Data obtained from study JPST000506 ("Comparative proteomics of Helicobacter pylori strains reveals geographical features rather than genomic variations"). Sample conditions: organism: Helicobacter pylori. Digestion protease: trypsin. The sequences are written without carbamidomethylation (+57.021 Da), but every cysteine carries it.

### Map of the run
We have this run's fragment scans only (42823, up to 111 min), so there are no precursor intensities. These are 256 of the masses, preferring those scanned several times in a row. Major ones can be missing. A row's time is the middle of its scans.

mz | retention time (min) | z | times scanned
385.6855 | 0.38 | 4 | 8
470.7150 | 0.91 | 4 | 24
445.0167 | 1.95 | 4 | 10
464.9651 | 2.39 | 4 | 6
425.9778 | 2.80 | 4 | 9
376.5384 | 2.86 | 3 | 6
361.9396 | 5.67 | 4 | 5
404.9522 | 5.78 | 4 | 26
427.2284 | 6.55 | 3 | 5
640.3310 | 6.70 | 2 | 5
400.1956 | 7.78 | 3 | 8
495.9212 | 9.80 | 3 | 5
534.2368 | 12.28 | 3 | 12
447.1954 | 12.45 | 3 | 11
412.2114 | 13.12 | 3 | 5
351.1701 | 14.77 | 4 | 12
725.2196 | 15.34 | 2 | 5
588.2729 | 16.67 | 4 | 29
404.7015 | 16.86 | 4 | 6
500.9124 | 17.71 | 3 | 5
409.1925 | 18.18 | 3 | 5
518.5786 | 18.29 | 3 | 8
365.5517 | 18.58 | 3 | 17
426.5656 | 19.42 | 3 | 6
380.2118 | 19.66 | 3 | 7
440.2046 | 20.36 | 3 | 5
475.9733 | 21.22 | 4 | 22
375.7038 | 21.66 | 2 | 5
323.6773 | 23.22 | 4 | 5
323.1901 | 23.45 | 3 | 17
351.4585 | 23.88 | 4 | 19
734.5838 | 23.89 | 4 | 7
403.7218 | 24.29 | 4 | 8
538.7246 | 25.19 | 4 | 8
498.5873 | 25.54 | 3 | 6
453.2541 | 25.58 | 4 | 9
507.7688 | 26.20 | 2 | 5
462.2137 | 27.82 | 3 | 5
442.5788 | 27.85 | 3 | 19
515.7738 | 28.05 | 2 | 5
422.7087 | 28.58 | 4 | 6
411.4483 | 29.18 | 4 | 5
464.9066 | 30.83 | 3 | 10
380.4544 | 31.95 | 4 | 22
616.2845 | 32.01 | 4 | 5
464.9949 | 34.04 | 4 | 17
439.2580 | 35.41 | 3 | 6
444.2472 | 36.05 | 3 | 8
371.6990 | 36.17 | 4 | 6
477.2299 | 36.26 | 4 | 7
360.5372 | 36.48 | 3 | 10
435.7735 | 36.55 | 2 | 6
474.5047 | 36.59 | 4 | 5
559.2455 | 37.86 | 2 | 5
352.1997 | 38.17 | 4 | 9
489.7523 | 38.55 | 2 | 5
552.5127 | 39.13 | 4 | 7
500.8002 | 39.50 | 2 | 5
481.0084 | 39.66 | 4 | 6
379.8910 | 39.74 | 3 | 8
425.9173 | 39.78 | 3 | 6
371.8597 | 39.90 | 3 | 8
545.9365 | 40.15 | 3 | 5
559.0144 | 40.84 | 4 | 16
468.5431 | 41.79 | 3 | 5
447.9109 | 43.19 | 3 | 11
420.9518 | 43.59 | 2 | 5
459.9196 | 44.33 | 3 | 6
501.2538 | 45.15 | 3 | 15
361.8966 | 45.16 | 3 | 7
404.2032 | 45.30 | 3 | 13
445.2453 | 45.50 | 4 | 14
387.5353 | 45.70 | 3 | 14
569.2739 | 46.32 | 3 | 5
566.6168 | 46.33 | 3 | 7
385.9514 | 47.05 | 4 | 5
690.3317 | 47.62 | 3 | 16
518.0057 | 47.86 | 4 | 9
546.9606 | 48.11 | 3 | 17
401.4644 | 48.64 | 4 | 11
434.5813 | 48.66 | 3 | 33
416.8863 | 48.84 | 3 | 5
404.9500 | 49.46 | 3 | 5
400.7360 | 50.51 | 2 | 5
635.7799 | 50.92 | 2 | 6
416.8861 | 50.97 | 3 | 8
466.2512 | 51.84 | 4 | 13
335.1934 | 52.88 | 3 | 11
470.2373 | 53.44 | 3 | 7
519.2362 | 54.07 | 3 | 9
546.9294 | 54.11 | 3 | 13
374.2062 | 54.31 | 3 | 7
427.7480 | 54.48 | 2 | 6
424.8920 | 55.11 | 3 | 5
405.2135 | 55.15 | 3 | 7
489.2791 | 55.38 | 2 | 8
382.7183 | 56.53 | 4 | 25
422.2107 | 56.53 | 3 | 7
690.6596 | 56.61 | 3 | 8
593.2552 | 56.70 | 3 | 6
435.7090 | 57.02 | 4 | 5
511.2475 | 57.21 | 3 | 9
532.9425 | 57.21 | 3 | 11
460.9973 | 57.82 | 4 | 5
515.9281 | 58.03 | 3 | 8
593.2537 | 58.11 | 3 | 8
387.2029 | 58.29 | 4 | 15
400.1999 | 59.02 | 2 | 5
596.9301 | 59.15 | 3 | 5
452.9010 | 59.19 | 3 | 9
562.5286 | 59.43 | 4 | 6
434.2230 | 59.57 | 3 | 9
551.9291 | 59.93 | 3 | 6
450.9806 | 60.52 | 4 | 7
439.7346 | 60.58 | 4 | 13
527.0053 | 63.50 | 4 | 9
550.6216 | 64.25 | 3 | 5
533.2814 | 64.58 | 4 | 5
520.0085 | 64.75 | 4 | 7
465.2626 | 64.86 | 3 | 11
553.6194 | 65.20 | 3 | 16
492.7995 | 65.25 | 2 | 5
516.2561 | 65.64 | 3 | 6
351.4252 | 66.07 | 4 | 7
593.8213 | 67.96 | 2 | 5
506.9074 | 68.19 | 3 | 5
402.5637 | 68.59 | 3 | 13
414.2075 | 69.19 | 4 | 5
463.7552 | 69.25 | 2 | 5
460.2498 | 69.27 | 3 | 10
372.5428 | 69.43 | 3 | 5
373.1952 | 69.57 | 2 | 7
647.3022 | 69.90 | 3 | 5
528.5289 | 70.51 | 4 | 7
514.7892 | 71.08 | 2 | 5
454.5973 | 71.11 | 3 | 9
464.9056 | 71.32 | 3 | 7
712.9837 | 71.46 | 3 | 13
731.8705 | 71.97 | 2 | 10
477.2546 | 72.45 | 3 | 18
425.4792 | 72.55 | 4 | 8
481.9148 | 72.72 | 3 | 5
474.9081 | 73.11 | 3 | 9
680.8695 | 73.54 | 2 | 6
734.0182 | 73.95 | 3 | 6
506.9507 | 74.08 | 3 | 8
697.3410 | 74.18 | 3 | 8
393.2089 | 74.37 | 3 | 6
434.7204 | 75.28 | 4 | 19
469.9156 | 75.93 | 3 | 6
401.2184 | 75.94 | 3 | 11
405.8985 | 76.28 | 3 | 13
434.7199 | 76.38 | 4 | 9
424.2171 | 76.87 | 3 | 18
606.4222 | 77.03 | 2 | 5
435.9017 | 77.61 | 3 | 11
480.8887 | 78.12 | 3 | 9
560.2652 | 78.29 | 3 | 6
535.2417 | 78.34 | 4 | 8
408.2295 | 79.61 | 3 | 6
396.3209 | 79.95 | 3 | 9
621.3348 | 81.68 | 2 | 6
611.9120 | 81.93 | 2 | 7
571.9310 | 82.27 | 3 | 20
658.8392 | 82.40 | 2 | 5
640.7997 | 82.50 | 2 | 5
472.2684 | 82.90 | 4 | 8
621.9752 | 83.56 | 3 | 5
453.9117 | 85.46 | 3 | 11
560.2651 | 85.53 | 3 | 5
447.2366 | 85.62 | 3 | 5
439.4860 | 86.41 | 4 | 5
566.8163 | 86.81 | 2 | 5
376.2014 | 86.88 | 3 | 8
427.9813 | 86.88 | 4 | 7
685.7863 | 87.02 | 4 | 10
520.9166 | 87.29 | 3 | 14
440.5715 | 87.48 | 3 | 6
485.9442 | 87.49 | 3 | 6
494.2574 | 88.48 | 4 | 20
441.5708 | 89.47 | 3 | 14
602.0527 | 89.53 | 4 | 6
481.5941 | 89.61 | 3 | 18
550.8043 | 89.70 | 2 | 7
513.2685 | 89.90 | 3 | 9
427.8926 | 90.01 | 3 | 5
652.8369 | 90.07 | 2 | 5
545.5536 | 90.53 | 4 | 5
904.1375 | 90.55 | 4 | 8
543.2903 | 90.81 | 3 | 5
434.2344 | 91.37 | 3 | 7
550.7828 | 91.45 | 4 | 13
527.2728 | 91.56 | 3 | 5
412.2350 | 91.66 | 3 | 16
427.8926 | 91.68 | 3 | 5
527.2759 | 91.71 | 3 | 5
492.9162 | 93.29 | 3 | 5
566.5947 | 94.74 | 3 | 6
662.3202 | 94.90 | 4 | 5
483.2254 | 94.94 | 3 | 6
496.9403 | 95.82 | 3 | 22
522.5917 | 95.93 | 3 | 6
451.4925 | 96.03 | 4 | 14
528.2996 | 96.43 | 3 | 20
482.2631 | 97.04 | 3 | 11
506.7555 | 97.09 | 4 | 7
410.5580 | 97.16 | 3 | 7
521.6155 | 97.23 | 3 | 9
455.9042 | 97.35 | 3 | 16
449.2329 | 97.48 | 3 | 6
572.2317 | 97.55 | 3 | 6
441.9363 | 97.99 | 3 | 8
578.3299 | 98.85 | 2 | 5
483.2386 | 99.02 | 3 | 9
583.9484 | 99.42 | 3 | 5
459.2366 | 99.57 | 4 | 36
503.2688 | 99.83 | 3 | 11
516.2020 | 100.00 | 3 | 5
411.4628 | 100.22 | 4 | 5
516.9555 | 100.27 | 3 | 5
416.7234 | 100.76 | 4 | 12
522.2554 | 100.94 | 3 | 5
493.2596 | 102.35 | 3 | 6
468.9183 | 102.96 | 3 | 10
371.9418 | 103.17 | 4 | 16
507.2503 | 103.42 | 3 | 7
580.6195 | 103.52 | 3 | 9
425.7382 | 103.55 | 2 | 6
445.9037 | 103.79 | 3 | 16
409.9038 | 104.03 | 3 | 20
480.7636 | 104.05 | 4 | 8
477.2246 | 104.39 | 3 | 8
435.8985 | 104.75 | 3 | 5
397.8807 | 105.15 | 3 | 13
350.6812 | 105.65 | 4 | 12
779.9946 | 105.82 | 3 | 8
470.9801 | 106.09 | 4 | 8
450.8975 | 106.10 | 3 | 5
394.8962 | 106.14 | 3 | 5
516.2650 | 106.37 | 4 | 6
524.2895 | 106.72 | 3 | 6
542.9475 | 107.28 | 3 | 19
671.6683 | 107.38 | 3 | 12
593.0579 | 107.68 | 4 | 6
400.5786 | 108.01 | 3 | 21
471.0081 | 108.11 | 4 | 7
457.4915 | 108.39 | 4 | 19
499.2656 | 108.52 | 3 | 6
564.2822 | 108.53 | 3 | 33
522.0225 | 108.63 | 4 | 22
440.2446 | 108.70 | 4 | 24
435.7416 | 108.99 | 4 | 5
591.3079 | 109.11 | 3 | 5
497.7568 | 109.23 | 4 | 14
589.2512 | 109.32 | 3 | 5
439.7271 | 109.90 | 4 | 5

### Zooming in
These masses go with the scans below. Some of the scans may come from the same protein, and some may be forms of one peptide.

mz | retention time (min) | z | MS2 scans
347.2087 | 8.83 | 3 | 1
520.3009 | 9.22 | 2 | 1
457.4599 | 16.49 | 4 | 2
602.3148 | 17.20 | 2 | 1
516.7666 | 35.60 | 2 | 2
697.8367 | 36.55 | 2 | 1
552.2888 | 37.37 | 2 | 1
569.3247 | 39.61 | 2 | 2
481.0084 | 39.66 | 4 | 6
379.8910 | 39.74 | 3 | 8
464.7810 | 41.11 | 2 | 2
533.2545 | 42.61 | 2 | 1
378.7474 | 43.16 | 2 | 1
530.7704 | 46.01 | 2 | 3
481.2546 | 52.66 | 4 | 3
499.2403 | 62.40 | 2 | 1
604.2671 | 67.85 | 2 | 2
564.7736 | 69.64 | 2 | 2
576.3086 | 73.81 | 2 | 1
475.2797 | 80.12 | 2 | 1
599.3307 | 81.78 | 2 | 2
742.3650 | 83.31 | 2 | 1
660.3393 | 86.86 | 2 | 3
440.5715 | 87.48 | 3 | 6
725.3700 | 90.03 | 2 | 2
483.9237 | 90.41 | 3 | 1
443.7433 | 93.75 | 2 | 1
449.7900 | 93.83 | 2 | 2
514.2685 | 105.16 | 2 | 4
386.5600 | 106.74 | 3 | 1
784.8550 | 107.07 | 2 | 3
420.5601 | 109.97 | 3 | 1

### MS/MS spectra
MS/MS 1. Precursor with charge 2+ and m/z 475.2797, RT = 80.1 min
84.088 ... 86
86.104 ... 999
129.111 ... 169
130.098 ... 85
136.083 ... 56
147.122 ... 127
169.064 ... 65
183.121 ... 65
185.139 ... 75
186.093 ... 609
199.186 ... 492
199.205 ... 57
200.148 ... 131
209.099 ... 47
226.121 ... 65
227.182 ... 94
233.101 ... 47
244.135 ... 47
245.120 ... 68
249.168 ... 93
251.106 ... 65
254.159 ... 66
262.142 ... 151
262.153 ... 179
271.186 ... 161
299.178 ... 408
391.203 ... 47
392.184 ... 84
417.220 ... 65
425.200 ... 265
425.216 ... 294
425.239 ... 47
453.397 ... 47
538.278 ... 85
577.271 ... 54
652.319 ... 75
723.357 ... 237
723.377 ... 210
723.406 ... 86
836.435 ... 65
Sequences that fit:
1. LIANIYDK [90%]
From: Penicillin binding protein (pbp1, A9ZLW8)
Peak assignments:
ion	m/z
y2+	262.14
y3+	425.20
y4+	538.28
y5+	652.32
y6+	723.38
y7+	836.44

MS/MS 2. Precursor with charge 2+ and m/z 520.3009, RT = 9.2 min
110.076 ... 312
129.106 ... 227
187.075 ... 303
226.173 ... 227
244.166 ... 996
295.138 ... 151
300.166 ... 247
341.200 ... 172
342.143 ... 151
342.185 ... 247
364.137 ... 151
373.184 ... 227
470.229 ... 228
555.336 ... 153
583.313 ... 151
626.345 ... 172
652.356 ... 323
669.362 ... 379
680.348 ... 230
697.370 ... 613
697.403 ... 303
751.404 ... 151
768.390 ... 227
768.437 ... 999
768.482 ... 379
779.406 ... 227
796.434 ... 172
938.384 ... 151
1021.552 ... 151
Sequences that fit:
1. RSEPLNVPK [99%]
From: a variant or close relative of Proline--tRNA ligase (proS, P56124)
Peak assignments:
ion	m/z
y2+	244.17
b3+	373.18
b4+	470.23
b5+	583.31
b6+	697.37
b7+	796.43
b6-NH3+	680.35
b7-NH3+	779.41
a7+	768.44

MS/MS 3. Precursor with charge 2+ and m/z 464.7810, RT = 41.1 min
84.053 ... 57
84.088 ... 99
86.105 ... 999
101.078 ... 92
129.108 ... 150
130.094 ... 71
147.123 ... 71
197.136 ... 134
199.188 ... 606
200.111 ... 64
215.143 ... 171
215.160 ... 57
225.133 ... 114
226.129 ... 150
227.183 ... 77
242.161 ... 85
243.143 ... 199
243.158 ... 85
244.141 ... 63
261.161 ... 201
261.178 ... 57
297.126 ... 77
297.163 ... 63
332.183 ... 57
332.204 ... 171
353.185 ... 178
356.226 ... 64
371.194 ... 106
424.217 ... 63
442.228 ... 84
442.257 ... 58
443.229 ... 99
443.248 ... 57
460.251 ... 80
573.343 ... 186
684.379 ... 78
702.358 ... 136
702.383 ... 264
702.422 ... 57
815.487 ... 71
Sequences that fit:
1. IIELQANK [90%]
From: 3-hydroxyacyl-[acyl-carrier-protein] dehydratase FabZ (fabZ, O25928)
Peak assignments:
ion	m/z
y4+	460.25
y5+	573.34
y6+	702.38
y4-NH3+	443.23
y6-H2O+	684.38

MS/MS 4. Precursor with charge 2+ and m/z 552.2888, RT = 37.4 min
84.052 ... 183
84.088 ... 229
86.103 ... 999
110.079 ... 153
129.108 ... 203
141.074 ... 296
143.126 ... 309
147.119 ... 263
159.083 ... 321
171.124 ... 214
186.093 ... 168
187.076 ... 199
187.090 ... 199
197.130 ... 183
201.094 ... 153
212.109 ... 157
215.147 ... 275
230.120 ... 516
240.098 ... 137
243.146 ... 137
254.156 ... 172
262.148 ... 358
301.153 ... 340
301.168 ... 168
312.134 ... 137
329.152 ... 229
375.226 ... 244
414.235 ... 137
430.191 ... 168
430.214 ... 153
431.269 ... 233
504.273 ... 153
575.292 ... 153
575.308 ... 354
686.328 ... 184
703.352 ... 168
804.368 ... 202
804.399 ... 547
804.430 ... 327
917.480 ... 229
Sequences that fit:
1. GEITQAELDK [99%]
From: Zinc protease PqqE (pqqE, O25656)
Peak assignments:
ion	m/z
y3+	375.23
y4+	504.27
y5+	575.31
y6+	703.35
y7+	804.40
y8+	917.48
y6-NH3+	686.33

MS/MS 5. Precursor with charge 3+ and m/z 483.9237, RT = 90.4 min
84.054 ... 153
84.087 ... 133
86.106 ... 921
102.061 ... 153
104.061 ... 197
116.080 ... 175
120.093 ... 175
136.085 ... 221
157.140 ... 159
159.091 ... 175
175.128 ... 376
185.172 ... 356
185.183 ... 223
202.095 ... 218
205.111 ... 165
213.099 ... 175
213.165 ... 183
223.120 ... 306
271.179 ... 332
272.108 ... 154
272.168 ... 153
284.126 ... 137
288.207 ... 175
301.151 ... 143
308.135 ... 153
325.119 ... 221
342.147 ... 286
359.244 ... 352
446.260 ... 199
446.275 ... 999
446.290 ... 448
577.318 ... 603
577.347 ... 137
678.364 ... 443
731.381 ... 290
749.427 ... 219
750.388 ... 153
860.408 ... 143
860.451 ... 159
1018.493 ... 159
Sequences that fit:
1. LVNSGTEATMSAIR [90%]
From: Glutamate-1-semialdehyde 2,1-aminomutase (hemL, Q9ZMD0)
Peak assignments:
ion	m/z
y2+	288.21
y3+	359.24
y4+	446.28
y5+	577.32
y6+	678.36
b2+	213.17
y2-NH3+	271.18
y7-H2O+	731.38
y8-H2O+	860.45
y10-H2O+	1018.49

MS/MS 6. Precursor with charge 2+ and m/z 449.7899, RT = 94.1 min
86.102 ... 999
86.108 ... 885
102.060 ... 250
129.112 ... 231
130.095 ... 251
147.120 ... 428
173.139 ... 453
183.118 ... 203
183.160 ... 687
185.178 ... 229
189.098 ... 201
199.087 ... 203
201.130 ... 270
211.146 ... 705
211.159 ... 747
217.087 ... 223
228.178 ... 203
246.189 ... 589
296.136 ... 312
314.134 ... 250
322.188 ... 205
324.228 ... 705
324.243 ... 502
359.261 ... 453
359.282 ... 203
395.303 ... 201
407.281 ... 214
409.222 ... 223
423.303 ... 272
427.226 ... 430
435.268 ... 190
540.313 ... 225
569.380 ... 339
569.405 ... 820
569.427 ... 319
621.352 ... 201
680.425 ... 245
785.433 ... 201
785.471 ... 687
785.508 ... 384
Sequences that fit:
1. LSEPILVK [95%]
From: Fibronectin type III domain-containing protein (HGK51_03650, A0ABD7CEB1)
Peak assignments:
ion	m/z
y3+	359.26
y5+	569.41
y7+	785.47
b4+	427.23
b5+	540.31
y6-H2O+	680.43

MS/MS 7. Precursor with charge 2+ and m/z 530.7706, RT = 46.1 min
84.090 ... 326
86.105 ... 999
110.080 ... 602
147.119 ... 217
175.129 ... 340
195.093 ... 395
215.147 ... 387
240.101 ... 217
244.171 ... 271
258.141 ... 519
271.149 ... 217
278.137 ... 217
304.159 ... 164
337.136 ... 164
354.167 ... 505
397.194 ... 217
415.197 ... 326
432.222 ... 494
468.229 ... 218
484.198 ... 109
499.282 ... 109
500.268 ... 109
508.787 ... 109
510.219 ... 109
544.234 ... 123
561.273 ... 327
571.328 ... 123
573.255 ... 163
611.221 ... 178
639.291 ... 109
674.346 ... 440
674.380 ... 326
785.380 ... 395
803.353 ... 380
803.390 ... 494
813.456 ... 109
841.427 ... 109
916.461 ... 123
Sequences that fit:
1. SGIELEQER [99%]
From: DUF874 family protein (HPKE_03110, A0A7G1HNC6)
Peak assignments:
ion	m/z
y2+	304.16
y3+	432.22
y4+	561.27
y5+	674.35
y6+	803.39
y7+	916.46
b3+	258.14
b5+	500.27
y3-NH3+	415.20
y4-NH3+	544.23
y6-H2O+	785.38

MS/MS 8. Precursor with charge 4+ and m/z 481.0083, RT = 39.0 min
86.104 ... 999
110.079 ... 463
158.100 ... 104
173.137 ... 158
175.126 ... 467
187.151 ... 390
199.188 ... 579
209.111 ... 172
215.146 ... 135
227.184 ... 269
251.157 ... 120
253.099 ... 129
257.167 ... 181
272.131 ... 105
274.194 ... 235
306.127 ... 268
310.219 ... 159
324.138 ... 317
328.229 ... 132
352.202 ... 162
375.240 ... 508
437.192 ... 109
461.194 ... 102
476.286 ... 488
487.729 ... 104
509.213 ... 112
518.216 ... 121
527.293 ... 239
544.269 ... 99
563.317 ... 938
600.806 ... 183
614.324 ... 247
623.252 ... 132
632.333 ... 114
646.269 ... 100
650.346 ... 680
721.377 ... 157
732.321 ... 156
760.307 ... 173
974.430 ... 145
Sequences that fit:
1. ILTLHADHGQNASSTTVR [90%]
From: Citrate synthase (gltA, Q9ZN37)
Peak assignments:
ion	m/z
y3+	375.24
y4+	476.29
y5+	563.32
y6+	650.35
y7+	721.38
b3+	328.23
b11++	600.81
y6-H2O+	632.33
y14-NH3++	732.32
int. TLH	352.20
int. HGQN	437.19
int. HADH	461.19

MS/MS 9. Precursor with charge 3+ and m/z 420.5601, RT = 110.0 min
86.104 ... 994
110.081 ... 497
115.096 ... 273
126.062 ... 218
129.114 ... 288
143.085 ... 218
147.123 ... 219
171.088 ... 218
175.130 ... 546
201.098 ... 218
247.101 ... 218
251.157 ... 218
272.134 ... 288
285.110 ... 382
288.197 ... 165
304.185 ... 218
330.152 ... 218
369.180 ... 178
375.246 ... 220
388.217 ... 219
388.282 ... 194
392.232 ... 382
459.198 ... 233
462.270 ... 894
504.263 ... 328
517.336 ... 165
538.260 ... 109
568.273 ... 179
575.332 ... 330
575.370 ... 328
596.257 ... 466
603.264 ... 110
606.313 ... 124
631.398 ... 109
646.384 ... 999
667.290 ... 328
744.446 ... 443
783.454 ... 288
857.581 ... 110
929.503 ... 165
Sequences that fit:
1. ESLM[Oxidation]HAISSIR [90%]
From: Methionine aminopeptidase (map, Q9ZJT0)
Peak assignments:
ion	m/z
y4+	462.27
y6+	646.38
y7+	783.45
y7++	392.23
b4-H2O+	459.20
b5-H2O+	596.26
b6-H2O+	667.29
immonium R	129.11

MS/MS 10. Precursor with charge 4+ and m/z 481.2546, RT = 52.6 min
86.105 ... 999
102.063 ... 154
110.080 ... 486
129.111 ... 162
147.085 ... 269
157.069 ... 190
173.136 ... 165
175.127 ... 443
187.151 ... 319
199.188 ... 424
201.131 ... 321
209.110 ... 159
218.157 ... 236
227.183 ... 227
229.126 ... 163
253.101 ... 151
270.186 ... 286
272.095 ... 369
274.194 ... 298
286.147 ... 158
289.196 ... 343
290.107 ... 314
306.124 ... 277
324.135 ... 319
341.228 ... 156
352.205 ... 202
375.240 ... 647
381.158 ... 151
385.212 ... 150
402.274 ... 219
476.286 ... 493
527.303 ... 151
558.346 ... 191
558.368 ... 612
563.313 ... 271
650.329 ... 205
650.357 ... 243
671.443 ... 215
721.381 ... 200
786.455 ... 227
Sequences that fit:
1. ILTLHADHGQNASSTTVR picked at isotope +1 [60%]
2. ILTLHADHGQN[Deamidated]ASSTTVR [20%]
3. ILTLHADHGQ[Deamidated]NASSTTVR [5%]
4. something unlisted [15%]
From: Citrate synthase (gltA, Q9ZN37)
Peak assignments (first sequence):
ion	m/z
y2+	274.19
y3+	375.24
y4+	476.29
y5+	563.31
y6+	650.36
y7+	721.38

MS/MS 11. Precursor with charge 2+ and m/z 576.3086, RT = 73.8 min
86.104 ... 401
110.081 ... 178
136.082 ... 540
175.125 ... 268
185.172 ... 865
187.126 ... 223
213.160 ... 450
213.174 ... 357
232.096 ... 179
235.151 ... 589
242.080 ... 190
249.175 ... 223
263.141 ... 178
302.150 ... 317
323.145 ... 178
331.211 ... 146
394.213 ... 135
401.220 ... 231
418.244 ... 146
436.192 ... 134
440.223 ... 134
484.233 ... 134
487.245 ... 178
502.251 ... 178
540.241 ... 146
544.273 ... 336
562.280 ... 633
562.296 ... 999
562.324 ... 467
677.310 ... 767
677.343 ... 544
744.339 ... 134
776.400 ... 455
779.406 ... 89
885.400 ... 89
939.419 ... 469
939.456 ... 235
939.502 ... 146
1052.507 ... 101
Sequences that fit:
1. VLYVDGSVSGR [99%]
From: Uncharacterized protein (EGV97_07840, A0A1V3BLI8)
Peak assignments:
ion	m/z
y4+	418.24
y6+	562.30
y7+	677.31
y8+	776.40
y9+	939.46
b2+	213.16
y3-NH3+	302.15
y4-NH3+	401.22
y6-H2O+	544.27

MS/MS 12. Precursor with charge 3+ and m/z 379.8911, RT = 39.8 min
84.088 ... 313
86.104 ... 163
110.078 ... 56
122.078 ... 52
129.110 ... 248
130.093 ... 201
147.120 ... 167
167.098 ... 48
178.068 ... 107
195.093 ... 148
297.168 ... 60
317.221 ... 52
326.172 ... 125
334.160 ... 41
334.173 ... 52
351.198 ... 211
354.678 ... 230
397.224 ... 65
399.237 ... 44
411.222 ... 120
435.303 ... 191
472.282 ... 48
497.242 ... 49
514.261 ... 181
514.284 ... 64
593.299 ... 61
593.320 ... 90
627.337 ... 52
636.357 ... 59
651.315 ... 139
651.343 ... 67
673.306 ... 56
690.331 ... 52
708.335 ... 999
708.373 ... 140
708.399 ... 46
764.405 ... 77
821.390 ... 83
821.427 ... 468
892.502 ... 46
Sequences that fit:
1. GHRIEDLVAK [90%]
From: Citrate synthase (gltA, Q9ZN37)
Peak assignments:
ion	m/z
y3+	317.22
y8++	472.28
b3+	351.20
b5+	593.32
b5++	297.17
b6+	708.34
b6++	354.68
b7+	821.43
b7++	411.22
b3-NH3+	334.16
b6-H2O+	690.33
int. RIE	399.24

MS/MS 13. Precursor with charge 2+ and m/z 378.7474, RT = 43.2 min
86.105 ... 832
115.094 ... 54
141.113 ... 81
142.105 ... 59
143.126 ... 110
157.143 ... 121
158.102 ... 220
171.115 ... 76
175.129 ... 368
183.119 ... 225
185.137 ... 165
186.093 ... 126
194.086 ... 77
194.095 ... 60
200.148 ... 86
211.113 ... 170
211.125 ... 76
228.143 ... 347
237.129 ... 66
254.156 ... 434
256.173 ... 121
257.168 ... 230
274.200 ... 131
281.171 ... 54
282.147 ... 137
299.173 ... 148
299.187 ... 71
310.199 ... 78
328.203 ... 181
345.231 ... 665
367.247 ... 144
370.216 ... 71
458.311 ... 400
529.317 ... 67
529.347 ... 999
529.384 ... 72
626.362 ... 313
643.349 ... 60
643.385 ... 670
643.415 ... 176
Sequences that fit:
1. LNALAVR [95%]
From: Glutamate-1-semialdehyde 2,1-aminomutase (hemL, Q9ZMD0)
Peak assignments:
ion	m/z
y3+	345.23
y4+	458.31
y5+	529.35
y6+	643.39
b3+	299.17
y3-NH3+	328.20
y6-NH3+	626.36
b2-NH3+	211.11
b3-NH3+	282.15
int. AV	171.12

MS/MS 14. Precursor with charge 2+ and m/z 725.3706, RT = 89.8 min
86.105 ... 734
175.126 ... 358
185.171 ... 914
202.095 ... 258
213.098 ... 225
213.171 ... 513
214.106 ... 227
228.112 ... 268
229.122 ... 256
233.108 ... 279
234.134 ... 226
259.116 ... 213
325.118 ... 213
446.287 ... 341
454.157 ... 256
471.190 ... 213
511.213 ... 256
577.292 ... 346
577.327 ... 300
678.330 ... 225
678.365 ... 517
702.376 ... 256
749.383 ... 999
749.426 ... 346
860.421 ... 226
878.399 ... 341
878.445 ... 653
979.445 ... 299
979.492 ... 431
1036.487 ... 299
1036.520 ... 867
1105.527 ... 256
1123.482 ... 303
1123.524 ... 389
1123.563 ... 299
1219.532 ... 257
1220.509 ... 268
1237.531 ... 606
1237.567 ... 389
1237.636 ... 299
Sequences that fit:
1. LVNSGTEATMSAIR [99%]
From: Glutamate-1-semialdehyde 2,1-aminomutase (hemL, Q9ZMD0)
Peak assignments:
ion	m/z
y6+	678.37
y7+	749.38
y8+	878.45
y9+	979.49
y10+	1036.52
y11+	1123.52
y12+	1237.57
y8-H2O+	860.42
y11-H2O+	1105.53

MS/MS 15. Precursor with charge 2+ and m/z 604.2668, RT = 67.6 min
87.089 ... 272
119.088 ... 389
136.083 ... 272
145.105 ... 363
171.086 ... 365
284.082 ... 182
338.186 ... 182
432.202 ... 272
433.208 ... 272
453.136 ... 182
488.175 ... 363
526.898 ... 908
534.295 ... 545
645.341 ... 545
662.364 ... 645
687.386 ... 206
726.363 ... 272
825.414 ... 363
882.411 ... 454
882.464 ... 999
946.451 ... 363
Sequences that fit:
1. TCGYQM[Oxidation]LYR [90%]
From: Uncharacterized protein (EGV97_07840, A0A1V3BLI8)
Peak assignments:
ion	m/z
y2+	338.19
y5+	726.36
y7+	946.45
y5-CH4SO+	662.36

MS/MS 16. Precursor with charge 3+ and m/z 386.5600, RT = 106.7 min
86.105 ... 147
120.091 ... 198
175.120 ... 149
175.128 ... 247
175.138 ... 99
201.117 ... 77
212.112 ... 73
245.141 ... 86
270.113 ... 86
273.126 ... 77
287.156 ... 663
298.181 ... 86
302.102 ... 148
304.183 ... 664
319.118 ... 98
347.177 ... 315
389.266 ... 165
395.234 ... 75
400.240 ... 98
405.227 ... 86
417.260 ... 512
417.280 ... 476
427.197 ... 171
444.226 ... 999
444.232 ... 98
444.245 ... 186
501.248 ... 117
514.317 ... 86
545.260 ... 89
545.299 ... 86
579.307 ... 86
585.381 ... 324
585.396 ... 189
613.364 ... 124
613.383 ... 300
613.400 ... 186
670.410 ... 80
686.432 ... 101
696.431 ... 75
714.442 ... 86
Sequences that fit:
1. FRIPVTPGDR [99%]
From: 3-hydroxyacyl-[acyl-carrier-protein] dehydratase FabZ (fabZ, O25928)
Peak assignments:
ion	m/z
y1+	175.12
y4+	444.23
y5+	545.26
b3+	417.26
b4+	514.32
b5+	613.38
b6+	714.44
y4-NH3+	427.20
b3-NH3+	400.24
b6-H2O+	696.43
a3+	389.27
a6+	686.43

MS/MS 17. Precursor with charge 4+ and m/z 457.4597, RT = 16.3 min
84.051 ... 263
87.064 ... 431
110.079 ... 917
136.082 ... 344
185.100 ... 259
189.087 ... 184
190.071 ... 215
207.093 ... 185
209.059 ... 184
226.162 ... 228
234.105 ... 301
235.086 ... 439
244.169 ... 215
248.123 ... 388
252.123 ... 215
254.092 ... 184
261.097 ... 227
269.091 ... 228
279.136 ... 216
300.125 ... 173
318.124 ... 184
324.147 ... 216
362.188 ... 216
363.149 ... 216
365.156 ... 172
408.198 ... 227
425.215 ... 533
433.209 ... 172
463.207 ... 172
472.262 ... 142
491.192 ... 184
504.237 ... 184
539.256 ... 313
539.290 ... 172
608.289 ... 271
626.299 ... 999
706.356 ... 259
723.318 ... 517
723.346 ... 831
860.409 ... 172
Sequences that fit:
1. NSEQNHAWHPSNYSR [90%]
From: Penicillin binding protein (pbp1, A9ZLW8)
Peak assignments:
ion	m/z
y3+	425.22
y4+	539.26
y5+	626.30
y6+	723.35
y7+	860.41
y5-H2O+	608.29

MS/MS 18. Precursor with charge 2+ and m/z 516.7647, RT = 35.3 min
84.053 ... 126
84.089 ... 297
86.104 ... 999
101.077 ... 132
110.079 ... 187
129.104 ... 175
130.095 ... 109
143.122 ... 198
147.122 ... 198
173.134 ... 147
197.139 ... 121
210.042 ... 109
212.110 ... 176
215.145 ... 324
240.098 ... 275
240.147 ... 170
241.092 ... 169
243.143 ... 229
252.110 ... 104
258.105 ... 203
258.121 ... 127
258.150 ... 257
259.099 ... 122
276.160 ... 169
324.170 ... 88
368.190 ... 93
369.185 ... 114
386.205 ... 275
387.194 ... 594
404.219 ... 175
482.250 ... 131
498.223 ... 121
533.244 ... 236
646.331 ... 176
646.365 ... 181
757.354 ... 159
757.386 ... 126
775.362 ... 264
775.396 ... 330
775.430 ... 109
Sequences that fit:
1. SGIELEQEK [98%]
From: a variant or close relative of DUF874 family protein (HPKE_03110, A0A7G1HNC6)
Peak assignments:
ion	m/z
y2+	276.16
y3+	404.22
y6+	775.40
b3+	258.15
b4+	387.19
b7+	757.39
y1-H2O+	129.10
b4-H2O+	369.19

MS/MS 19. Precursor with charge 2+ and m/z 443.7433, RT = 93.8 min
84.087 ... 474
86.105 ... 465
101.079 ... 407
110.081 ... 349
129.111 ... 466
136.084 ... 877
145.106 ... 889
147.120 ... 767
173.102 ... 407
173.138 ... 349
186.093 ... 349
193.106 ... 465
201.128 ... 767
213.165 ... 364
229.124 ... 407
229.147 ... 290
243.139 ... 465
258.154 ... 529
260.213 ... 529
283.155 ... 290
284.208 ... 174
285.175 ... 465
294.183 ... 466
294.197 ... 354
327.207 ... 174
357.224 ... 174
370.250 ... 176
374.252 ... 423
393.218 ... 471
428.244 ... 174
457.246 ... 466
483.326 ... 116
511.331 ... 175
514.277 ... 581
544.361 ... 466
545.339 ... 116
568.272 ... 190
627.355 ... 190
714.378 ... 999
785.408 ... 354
Sequences that fit:
1. TASLGYFK [98%]
From: Penicillin binding protein (pbp1, A9ZLW8)
Peak assignments:
ion	m/z
y2+	294.18
y3+	457.25
y5+	627.36
y6+	714.38
y7+	785.41
y7++	393.22

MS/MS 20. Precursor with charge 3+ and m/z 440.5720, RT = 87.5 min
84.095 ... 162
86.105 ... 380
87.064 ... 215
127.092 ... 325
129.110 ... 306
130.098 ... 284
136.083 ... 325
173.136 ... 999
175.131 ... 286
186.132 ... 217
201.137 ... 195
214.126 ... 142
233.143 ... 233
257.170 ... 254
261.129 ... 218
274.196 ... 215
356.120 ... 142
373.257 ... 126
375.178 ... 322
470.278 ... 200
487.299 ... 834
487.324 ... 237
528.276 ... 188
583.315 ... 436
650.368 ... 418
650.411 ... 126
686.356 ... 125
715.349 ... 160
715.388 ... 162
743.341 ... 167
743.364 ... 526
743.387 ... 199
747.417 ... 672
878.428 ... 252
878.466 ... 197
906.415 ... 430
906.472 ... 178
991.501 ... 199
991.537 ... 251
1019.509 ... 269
Sequences that fit:
1. SLGSNNPYNVVR [90%]
From: Small ribosomal subunit protein uS5 (rpsE, P66572)
Peak assignments:
ion	m/z
y3+	373.26
y4+	487.30
y5+	650.37
y6+	747.42
y4-NH3+	470.28

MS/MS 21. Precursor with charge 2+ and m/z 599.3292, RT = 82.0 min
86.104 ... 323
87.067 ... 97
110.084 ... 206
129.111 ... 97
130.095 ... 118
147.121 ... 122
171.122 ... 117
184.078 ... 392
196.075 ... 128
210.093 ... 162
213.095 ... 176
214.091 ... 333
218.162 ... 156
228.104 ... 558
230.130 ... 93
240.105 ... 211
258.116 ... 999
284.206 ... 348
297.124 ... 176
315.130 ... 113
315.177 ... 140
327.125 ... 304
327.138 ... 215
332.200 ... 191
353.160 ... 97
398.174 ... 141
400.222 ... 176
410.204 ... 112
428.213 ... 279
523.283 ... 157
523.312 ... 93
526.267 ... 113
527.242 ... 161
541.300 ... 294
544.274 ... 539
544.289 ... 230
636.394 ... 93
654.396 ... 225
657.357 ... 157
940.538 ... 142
Sequences that fit:
1. EQGLLISYFK [99%]
From: Polyprenyl synthetase (CV728_06185, A0A518YG99)
Peak assignments:
ion	m/z
y4+	544.27
y5+	657.36
y8+	940.54
b3+	315.13
b4+	428.21
b5+	541.30
y4-H2O+	526.27
y4-NH3+	527.24
b3-H2O+	297.12
b4-H2O+	410.20
b5-H2O+	523.28

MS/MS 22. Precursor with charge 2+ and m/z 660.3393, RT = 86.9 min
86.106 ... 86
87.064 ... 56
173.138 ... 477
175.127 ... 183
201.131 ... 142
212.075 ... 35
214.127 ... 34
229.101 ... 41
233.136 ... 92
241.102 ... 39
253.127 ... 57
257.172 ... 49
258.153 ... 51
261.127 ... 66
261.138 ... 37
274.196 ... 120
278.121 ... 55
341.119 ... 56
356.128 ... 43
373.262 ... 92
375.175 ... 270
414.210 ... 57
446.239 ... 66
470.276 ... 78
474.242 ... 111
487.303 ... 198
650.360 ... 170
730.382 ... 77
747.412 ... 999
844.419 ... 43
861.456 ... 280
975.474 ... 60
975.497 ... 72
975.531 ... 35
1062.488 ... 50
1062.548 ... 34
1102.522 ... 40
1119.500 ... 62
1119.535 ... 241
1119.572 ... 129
The same neutral mass as scan 20, in a different charge state. The peaks in common include scan 20's y3+, y4+, y5+ and y6+.
Sequences that fit:
1. SLGSNNPYNVVR [99%]
From: Small ribosomal subunit protein uS5 (rpsE, P66572)
Peak assignments:
ion	m/z
y3+	373.26
y4+	487.30
y5+	650.36
y6+	747.41
y7+	861.46
y8+	975.50
y9+	1062.55
y10+	1119.57
y4-NH3+	470.28
y6-NH3+	730.38
y7-NH3+	844.42
y10-NH3+	1102.52

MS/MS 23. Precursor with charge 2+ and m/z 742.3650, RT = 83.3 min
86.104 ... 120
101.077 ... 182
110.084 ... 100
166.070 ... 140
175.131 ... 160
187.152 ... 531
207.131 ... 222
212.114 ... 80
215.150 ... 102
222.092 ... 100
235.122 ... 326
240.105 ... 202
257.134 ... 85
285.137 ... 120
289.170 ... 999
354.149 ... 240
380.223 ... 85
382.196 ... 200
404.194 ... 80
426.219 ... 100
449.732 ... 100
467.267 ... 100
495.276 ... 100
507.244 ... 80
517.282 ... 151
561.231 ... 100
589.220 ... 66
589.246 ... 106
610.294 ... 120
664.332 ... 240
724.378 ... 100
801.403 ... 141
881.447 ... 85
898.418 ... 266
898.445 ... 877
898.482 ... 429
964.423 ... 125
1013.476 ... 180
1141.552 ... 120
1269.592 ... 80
Sequences that fit:
1. TIQQDPHFLDNR [99%]
From: Acetyl-coenzyme A carboxylase carboxyl transferase subunit alpha (accA, O25283)
Peak assignments:
ion	m/z
y3+	404.19
y4+	517.28
y5+	664.33
y6+	801.40
y7+	898.45
y7++	449.73
y8+	1013.48
y8++	507.24
y9+	1141.55
y10+	1269.59
int. PHFL	495.28

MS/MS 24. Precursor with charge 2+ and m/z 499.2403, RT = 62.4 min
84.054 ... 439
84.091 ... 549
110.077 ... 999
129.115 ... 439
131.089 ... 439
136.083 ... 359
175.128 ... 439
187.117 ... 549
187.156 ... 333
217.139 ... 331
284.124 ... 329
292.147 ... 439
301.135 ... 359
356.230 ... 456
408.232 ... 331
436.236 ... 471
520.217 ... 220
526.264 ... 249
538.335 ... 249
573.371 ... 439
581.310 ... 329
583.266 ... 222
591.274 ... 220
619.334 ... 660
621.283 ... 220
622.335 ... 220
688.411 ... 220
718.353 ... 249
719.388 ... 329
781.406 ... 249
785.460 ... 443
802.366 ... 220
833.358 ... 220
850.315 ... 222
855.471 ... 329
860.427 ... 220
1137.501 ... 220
Sequences that fit: unknown

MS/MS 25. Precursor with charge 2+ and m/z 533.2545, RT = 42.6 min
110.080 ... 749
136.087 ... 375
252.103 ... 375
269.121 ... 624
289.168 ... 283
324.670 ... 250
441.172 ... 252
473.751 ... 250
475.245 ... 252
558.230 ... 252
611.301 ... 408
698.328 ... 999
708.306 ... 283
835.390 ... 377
Sequences that fit:
1. VMHSAMSFR [90%]
From: Protein hydE (HK440_04405, A0AAE7ASX4)
Peak assignments:
ion	m/z
y5+	611.30
y6+	698.33
y7+	835.39

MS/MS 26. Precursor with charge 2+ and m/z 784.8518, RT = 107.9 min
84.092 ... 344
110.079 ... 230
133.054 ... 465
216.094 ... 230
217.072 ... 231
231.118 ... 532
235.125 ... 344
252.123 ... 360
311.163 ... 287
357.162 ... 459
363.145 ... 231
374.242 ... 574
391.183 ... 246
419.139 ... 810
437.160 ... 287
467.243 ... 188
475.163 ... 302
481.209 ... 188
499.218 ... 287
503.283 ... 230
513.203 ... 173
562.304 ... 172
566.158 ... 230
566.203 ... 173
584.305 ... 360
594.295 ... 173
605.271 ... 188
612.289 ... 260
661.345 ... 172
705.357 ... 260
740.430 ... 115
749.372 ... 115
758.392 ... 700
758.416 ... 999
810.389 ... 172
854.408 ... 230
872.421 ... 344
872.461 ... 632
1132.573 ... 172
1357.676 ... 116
Sequences that fit:
1. EFCM[Oxidation]INPGTEGGIK [90%]
From: Acyl-[acyl-carrier-protein]--UDP-N-acetylglucosamine O-acyltransferase (lpxA, Q9ZJL7)
Peak assignments:
ion	m/z
y4+	374.24
y5+	503.28
y7+	661.35
y8+	758.42
y9+	872.46
y11+	1132.57
b3+	437.16
b3-H2O+	419.14
int. PGTEGG	499.22

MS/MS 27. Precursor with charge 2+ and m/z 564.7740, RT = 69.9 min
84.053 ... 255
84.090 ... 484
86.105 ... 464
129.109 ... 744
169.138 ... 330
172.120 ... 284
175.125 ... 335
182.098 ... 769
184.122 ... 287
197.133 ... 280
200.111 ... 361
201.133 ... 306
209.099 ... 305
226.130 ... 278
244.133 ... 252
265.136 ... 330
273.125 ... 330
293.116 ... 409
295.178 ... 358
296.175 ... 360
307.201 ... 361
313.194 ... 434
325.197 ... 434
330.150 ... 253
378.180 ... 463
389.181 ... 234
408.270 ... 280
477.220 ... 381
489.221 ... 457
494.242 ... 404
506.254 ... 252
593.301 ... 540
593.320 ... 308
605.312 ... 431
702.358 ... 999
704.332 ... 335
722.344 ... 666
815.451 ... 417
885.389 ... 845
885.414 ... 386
Sequences that fit:
1. DKYEVFGDR [99%]
From: Acetyl-coenzyme A carboxylase carboxyl transferase subunit alpha (accA, O25283)
Peak assignments:
ion	m/z
y4+	494.24
y5+	593.30
y6+	722.34
y7+	885.41
b2+	244.13
y6-H2O+	704.33
b3-H2O+	389.18

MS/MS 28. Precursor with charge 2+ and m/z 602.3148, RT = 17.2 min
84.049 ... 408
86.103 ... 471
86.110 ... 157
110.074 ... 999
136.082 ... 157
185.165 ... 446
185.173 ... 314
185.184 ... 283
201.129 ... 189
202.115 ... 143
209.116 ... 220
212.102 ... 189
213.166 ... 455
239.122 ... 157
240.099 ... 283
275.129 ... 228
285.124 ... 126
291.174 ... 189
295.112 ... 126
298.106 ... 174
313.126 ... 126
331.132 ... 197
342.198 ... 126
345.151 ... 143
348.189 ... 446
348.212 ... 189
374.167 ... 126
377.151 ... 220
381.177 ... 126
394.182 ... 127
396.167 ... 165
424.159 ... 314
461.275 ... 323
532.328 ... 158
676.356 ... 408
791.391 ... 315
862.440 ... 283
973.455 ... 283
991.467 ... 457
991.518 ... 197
Sequences that fit:
1. IVEADSGAIGGSK [99%]
From: Proline--tRNA ligase (proS, P56124)
Peak assignments:
ion	m/z
y4+	348.19
y5+	461.28
y8+	676.36
y9+	791.39
y10+	862.44
y11+	991.47
b3+	342.20
y11-H2O+	973.46
a2+	185.17

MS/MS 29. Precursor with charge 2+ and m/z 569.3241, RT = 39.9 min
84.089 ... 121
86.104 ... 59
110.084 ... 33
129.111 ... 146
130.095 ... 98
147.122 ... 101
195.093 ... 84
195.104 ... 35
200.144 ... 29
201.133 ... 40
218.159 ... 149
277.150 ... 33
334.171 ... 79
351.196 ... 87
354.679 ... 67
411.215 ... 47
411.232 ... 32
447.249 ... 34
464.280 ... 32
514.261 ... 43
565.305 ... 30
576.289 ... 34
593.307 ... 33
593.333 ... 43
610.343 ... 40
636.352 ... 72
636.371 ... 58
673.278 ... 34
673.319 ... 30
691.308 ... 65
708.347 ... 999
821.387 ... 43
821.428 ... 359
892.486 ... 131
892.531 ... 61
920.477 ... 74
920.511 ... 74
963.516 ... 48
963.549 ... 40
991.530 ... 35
The same neutral mass as scan 12, at another charge and at about the same time. Shared peaks include that scan's b5+, b6+, b6++, b7+ and b7++.
Sequences that fit:
1. GHRIEDLVAK [98%]
From: Citrate synthase (gltA, Q9ZN37)
Peak assignments:
ion	m/z
b4+	464.28
b5+	593.31
b6+	708.35
b6++	354.68
b7+	821.43
b7++	411.22
b8+	920.51
b9+	991.53
b4-NH3+	447.25
b5-NH3+	576.29
b6-NH3+	691.31
int. RIED	514.26

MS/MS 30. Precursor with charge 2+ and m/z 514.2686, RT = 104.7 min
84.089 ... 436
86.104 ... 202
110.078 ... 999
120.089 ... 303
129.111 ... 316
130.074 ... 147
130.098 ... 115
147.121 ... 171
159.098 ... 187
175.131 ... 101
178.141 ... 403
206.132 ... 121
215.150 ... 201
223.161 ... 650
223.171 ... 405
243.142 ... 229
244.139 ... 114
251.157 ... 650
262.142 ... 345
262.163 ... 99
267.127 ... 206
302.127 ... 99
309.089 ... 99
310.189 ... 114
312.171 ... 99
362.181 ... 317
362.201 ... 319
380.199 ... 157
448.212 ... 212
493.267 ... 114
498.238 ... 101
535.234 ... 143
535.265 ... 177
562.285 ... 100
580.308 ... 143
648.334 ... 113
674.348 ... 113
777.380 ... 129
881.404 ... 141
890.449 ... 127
Sequences that fit:
1. HIELSWDK [99%]
From: Fibronectin type III domain-containing protein (HGK51_03650, A0ABD7CEB1)
Peak assignments:
ion	m/z
y2+	262.14
y3+	448.21
y5+	648.33
y6+	777.38
y7+	890.45
b3+	380.20
b4+	493.27
b5+	580.31
b7+	881.40
b3-H2O+	362.18

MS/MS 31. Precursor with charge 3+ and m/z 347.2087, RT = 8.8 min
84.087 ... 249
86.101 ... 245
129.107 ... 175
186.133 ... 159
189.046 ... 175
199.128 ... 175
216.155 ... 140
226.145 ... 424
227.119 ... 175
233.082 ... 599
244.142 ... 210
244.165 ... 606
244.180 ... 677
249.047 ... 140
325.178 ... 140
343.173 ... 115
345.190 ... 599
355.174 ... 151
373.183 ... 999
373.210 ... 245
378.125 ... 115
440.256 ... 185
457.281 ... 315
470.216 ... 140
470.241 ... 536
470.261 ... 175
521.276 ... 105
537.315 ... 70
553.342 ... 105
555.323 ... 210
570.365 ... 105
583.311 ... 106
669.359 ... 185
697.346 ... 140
The same neutral mass as scan 2, in a different charge state and at about the same time. The peaks in common include that scan's b3+, b4+, b5+ and y2+.
Sequences that fit:
1. RSEPLNVPK [99%]
From: a variant or close relative of Proline--tRNA ligase (proS, P56124)
Peak assignments:
ion	m/z
y2+	244.17
y4+	457.28
y5+	570.37
b2+	244.14
b3+	373.18
b4+	470.24
b5+	583.31
y4-NH3+	440.26
y5-NH3+	553.34
b2-NH3+	227.12
b3-H2O+	355.17
a3+	345.19

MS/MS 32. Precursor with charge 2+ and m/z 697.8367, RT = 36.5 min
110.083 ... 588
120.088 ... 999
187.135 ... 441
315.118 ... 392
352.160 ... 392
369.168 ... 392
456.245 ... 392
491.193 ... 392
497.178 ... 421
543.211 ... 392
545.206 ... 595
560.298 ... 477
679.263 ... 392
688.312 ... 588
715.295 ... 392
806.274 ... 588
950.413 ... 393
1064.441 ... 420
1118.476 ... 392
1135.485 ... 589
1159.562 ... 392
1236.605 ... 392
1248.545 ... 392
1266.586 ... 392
Sequences that fit:
1. KPSCTNFDNAIK [99%]
From: Heme chaperone HemW (HG562_06005, A0AAE7P709)
Peak assignments:
ion	m/z
y5+	560.30
y11+	1266.59
b6+	688.31
b8+	950.41
b9+	1064.44
b10+	1135.49
b11+	1248.55
b10-NH3+	1118.48
int. NFDN	491.19

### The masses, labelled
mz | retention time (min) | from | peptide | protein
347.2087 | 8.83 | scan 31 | RSEPLNVPK | a variant or close relative of proS
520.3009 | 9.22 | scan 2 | RSEPLNVPK | a variant or close relative of proS
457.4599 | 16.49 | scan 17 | NSEQNHAWHPSNYSR | pbp1
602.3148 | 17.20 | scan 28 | IVEADSGAIGGSK | proS
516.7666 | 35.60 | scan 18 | SGIELEQEK | a variant or close relative of DUF874 family protein (A0A7G1HNC6)
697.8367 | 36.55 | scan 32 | KPSCTNFDNAIK | Heme chaperone HemW (A0AAE7P709)
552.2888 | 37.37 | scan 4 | GEITQAELDK | pqqE
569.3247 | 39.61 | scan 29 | GHRIEDLVAK | gltA
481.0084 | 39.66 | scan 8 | ILTLHADHGQNASSTTVR | gltA
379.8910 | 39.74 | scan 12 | GHRIEDLVAK | gltA
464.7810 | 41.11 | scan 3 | IIELQANK | fabZ
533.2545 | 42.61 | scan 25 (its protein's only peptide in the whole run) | VMHSAMSFR | Protein hydE (A0AAE7ASX4) (rests on one peptide)
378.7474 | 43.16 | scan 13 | LNALAVR | hemL
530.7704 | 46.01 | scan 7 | SGIELEQER | DUF874 family protein (A0A7G1HNC6)
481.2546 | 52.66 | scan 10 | ILTLHADHGQNASSTTVR picked at isotope +1 (modification uncertain) | gltA
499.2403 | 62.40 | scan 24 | unknown | -
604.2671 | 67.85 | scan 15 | TCGYQM[Oxidation]LYR | Uncharacterized protein (A0A1V3BLI8)
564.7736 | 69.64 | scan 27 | DKYEVFGDR | accA
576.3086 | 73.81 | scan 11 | VLYVDGSVSGR | Uncharacterized protein (A0A1V3BLI8)
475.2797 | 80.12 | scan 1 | LIANIYDK | pbp1
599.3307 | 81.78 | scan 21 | EQGLLISYFK | Polyprenyl synthetase (A0A518YG99)
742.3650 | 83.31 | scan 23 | TIQQDPHFLDNR | accA
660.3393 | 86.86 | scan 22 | SLGSNNPYNVVR | rpsE
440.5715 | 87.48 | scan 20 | SLGSNNPYNVVR | rpsE
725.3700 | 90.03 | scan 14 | LVNSGTEATMSAIR | hemL
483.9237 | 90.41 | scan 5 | LVNSGTEATMSAIR | hemL
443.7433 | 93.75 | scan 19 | TASLGYFK | pbp1
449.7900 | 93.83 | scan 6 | LSEPILVK | Fibronectin type III domain-containing protein (A0ABD7CEB1)
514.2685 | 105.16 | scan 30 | HIELSWDK | Fibronectin type III domain-containing protein (A0ABD7CEB1)
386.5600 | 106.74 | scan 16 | FRIPVTPGDR | fabZ
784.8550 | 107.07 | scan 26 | EFCM[Oxidation]INPGTEGGIK | lpxA
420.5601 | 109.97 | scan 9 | ESLM[Oxidation]HAISSIR | map

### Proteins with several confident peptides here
- Scans 1, 17 and 19: 3 peptides of Penicillin binding protein (pbp1, A9ZLW8). These scans cover residues 56-63, 178-185 and 404-418 of its 660 residues.
- Scans 2, 28 and 31: 2 peptides of Proline--tRNA ligase (proS, P56124) or of its close relatives.
- Scans 3 and 16: 2 peptides of 3-hydroxyacyl-[acyl-carrier-protein] dehydratase FabZ (fabZ, O25928). These scans cover residues 33-40 and 109-118 of its 159 residues.
- Scans 5, 13 and 14: 2 peptides of Glutamate-1-semialdehyde 2,1-aminomutase (hemL, Q9ZMD0). These scans cover residues 113-126 and 325-331 of its 430 residues.
- Scans 6 and 30: 2 peptides of Fibronectin type III domain-containing protein (HGK51_03650, A0ABD7CEB1). These scans cover residues 125-132 and 246-253 of its 415 residues.
- Scans 7 and 18: 2 peptides of DUF874 family protein (HPKE_03110, A0A7G1HNC6) or of its close relatives.
- Scans 8, 10, 12 and 29: 2 peptides of Citrate synthase (gltA, Q9ZN37). These scans cover residues 70-79 and 231-248 of its 426 residues.
- Scans 11 and 15: 2 peptides of Uncharacterized protein (EGV97_07840, A0A1V3BLI8). These scans cover residues 167-186 of its 219 residues.
- Scans 23 and 27: 2 peptides of Acetyl-coenzyme A carboxylase carboxyl transferase subunit alpha (accA, O25283). These scans cover residues 75-83 and 286-297 of its 312 residues.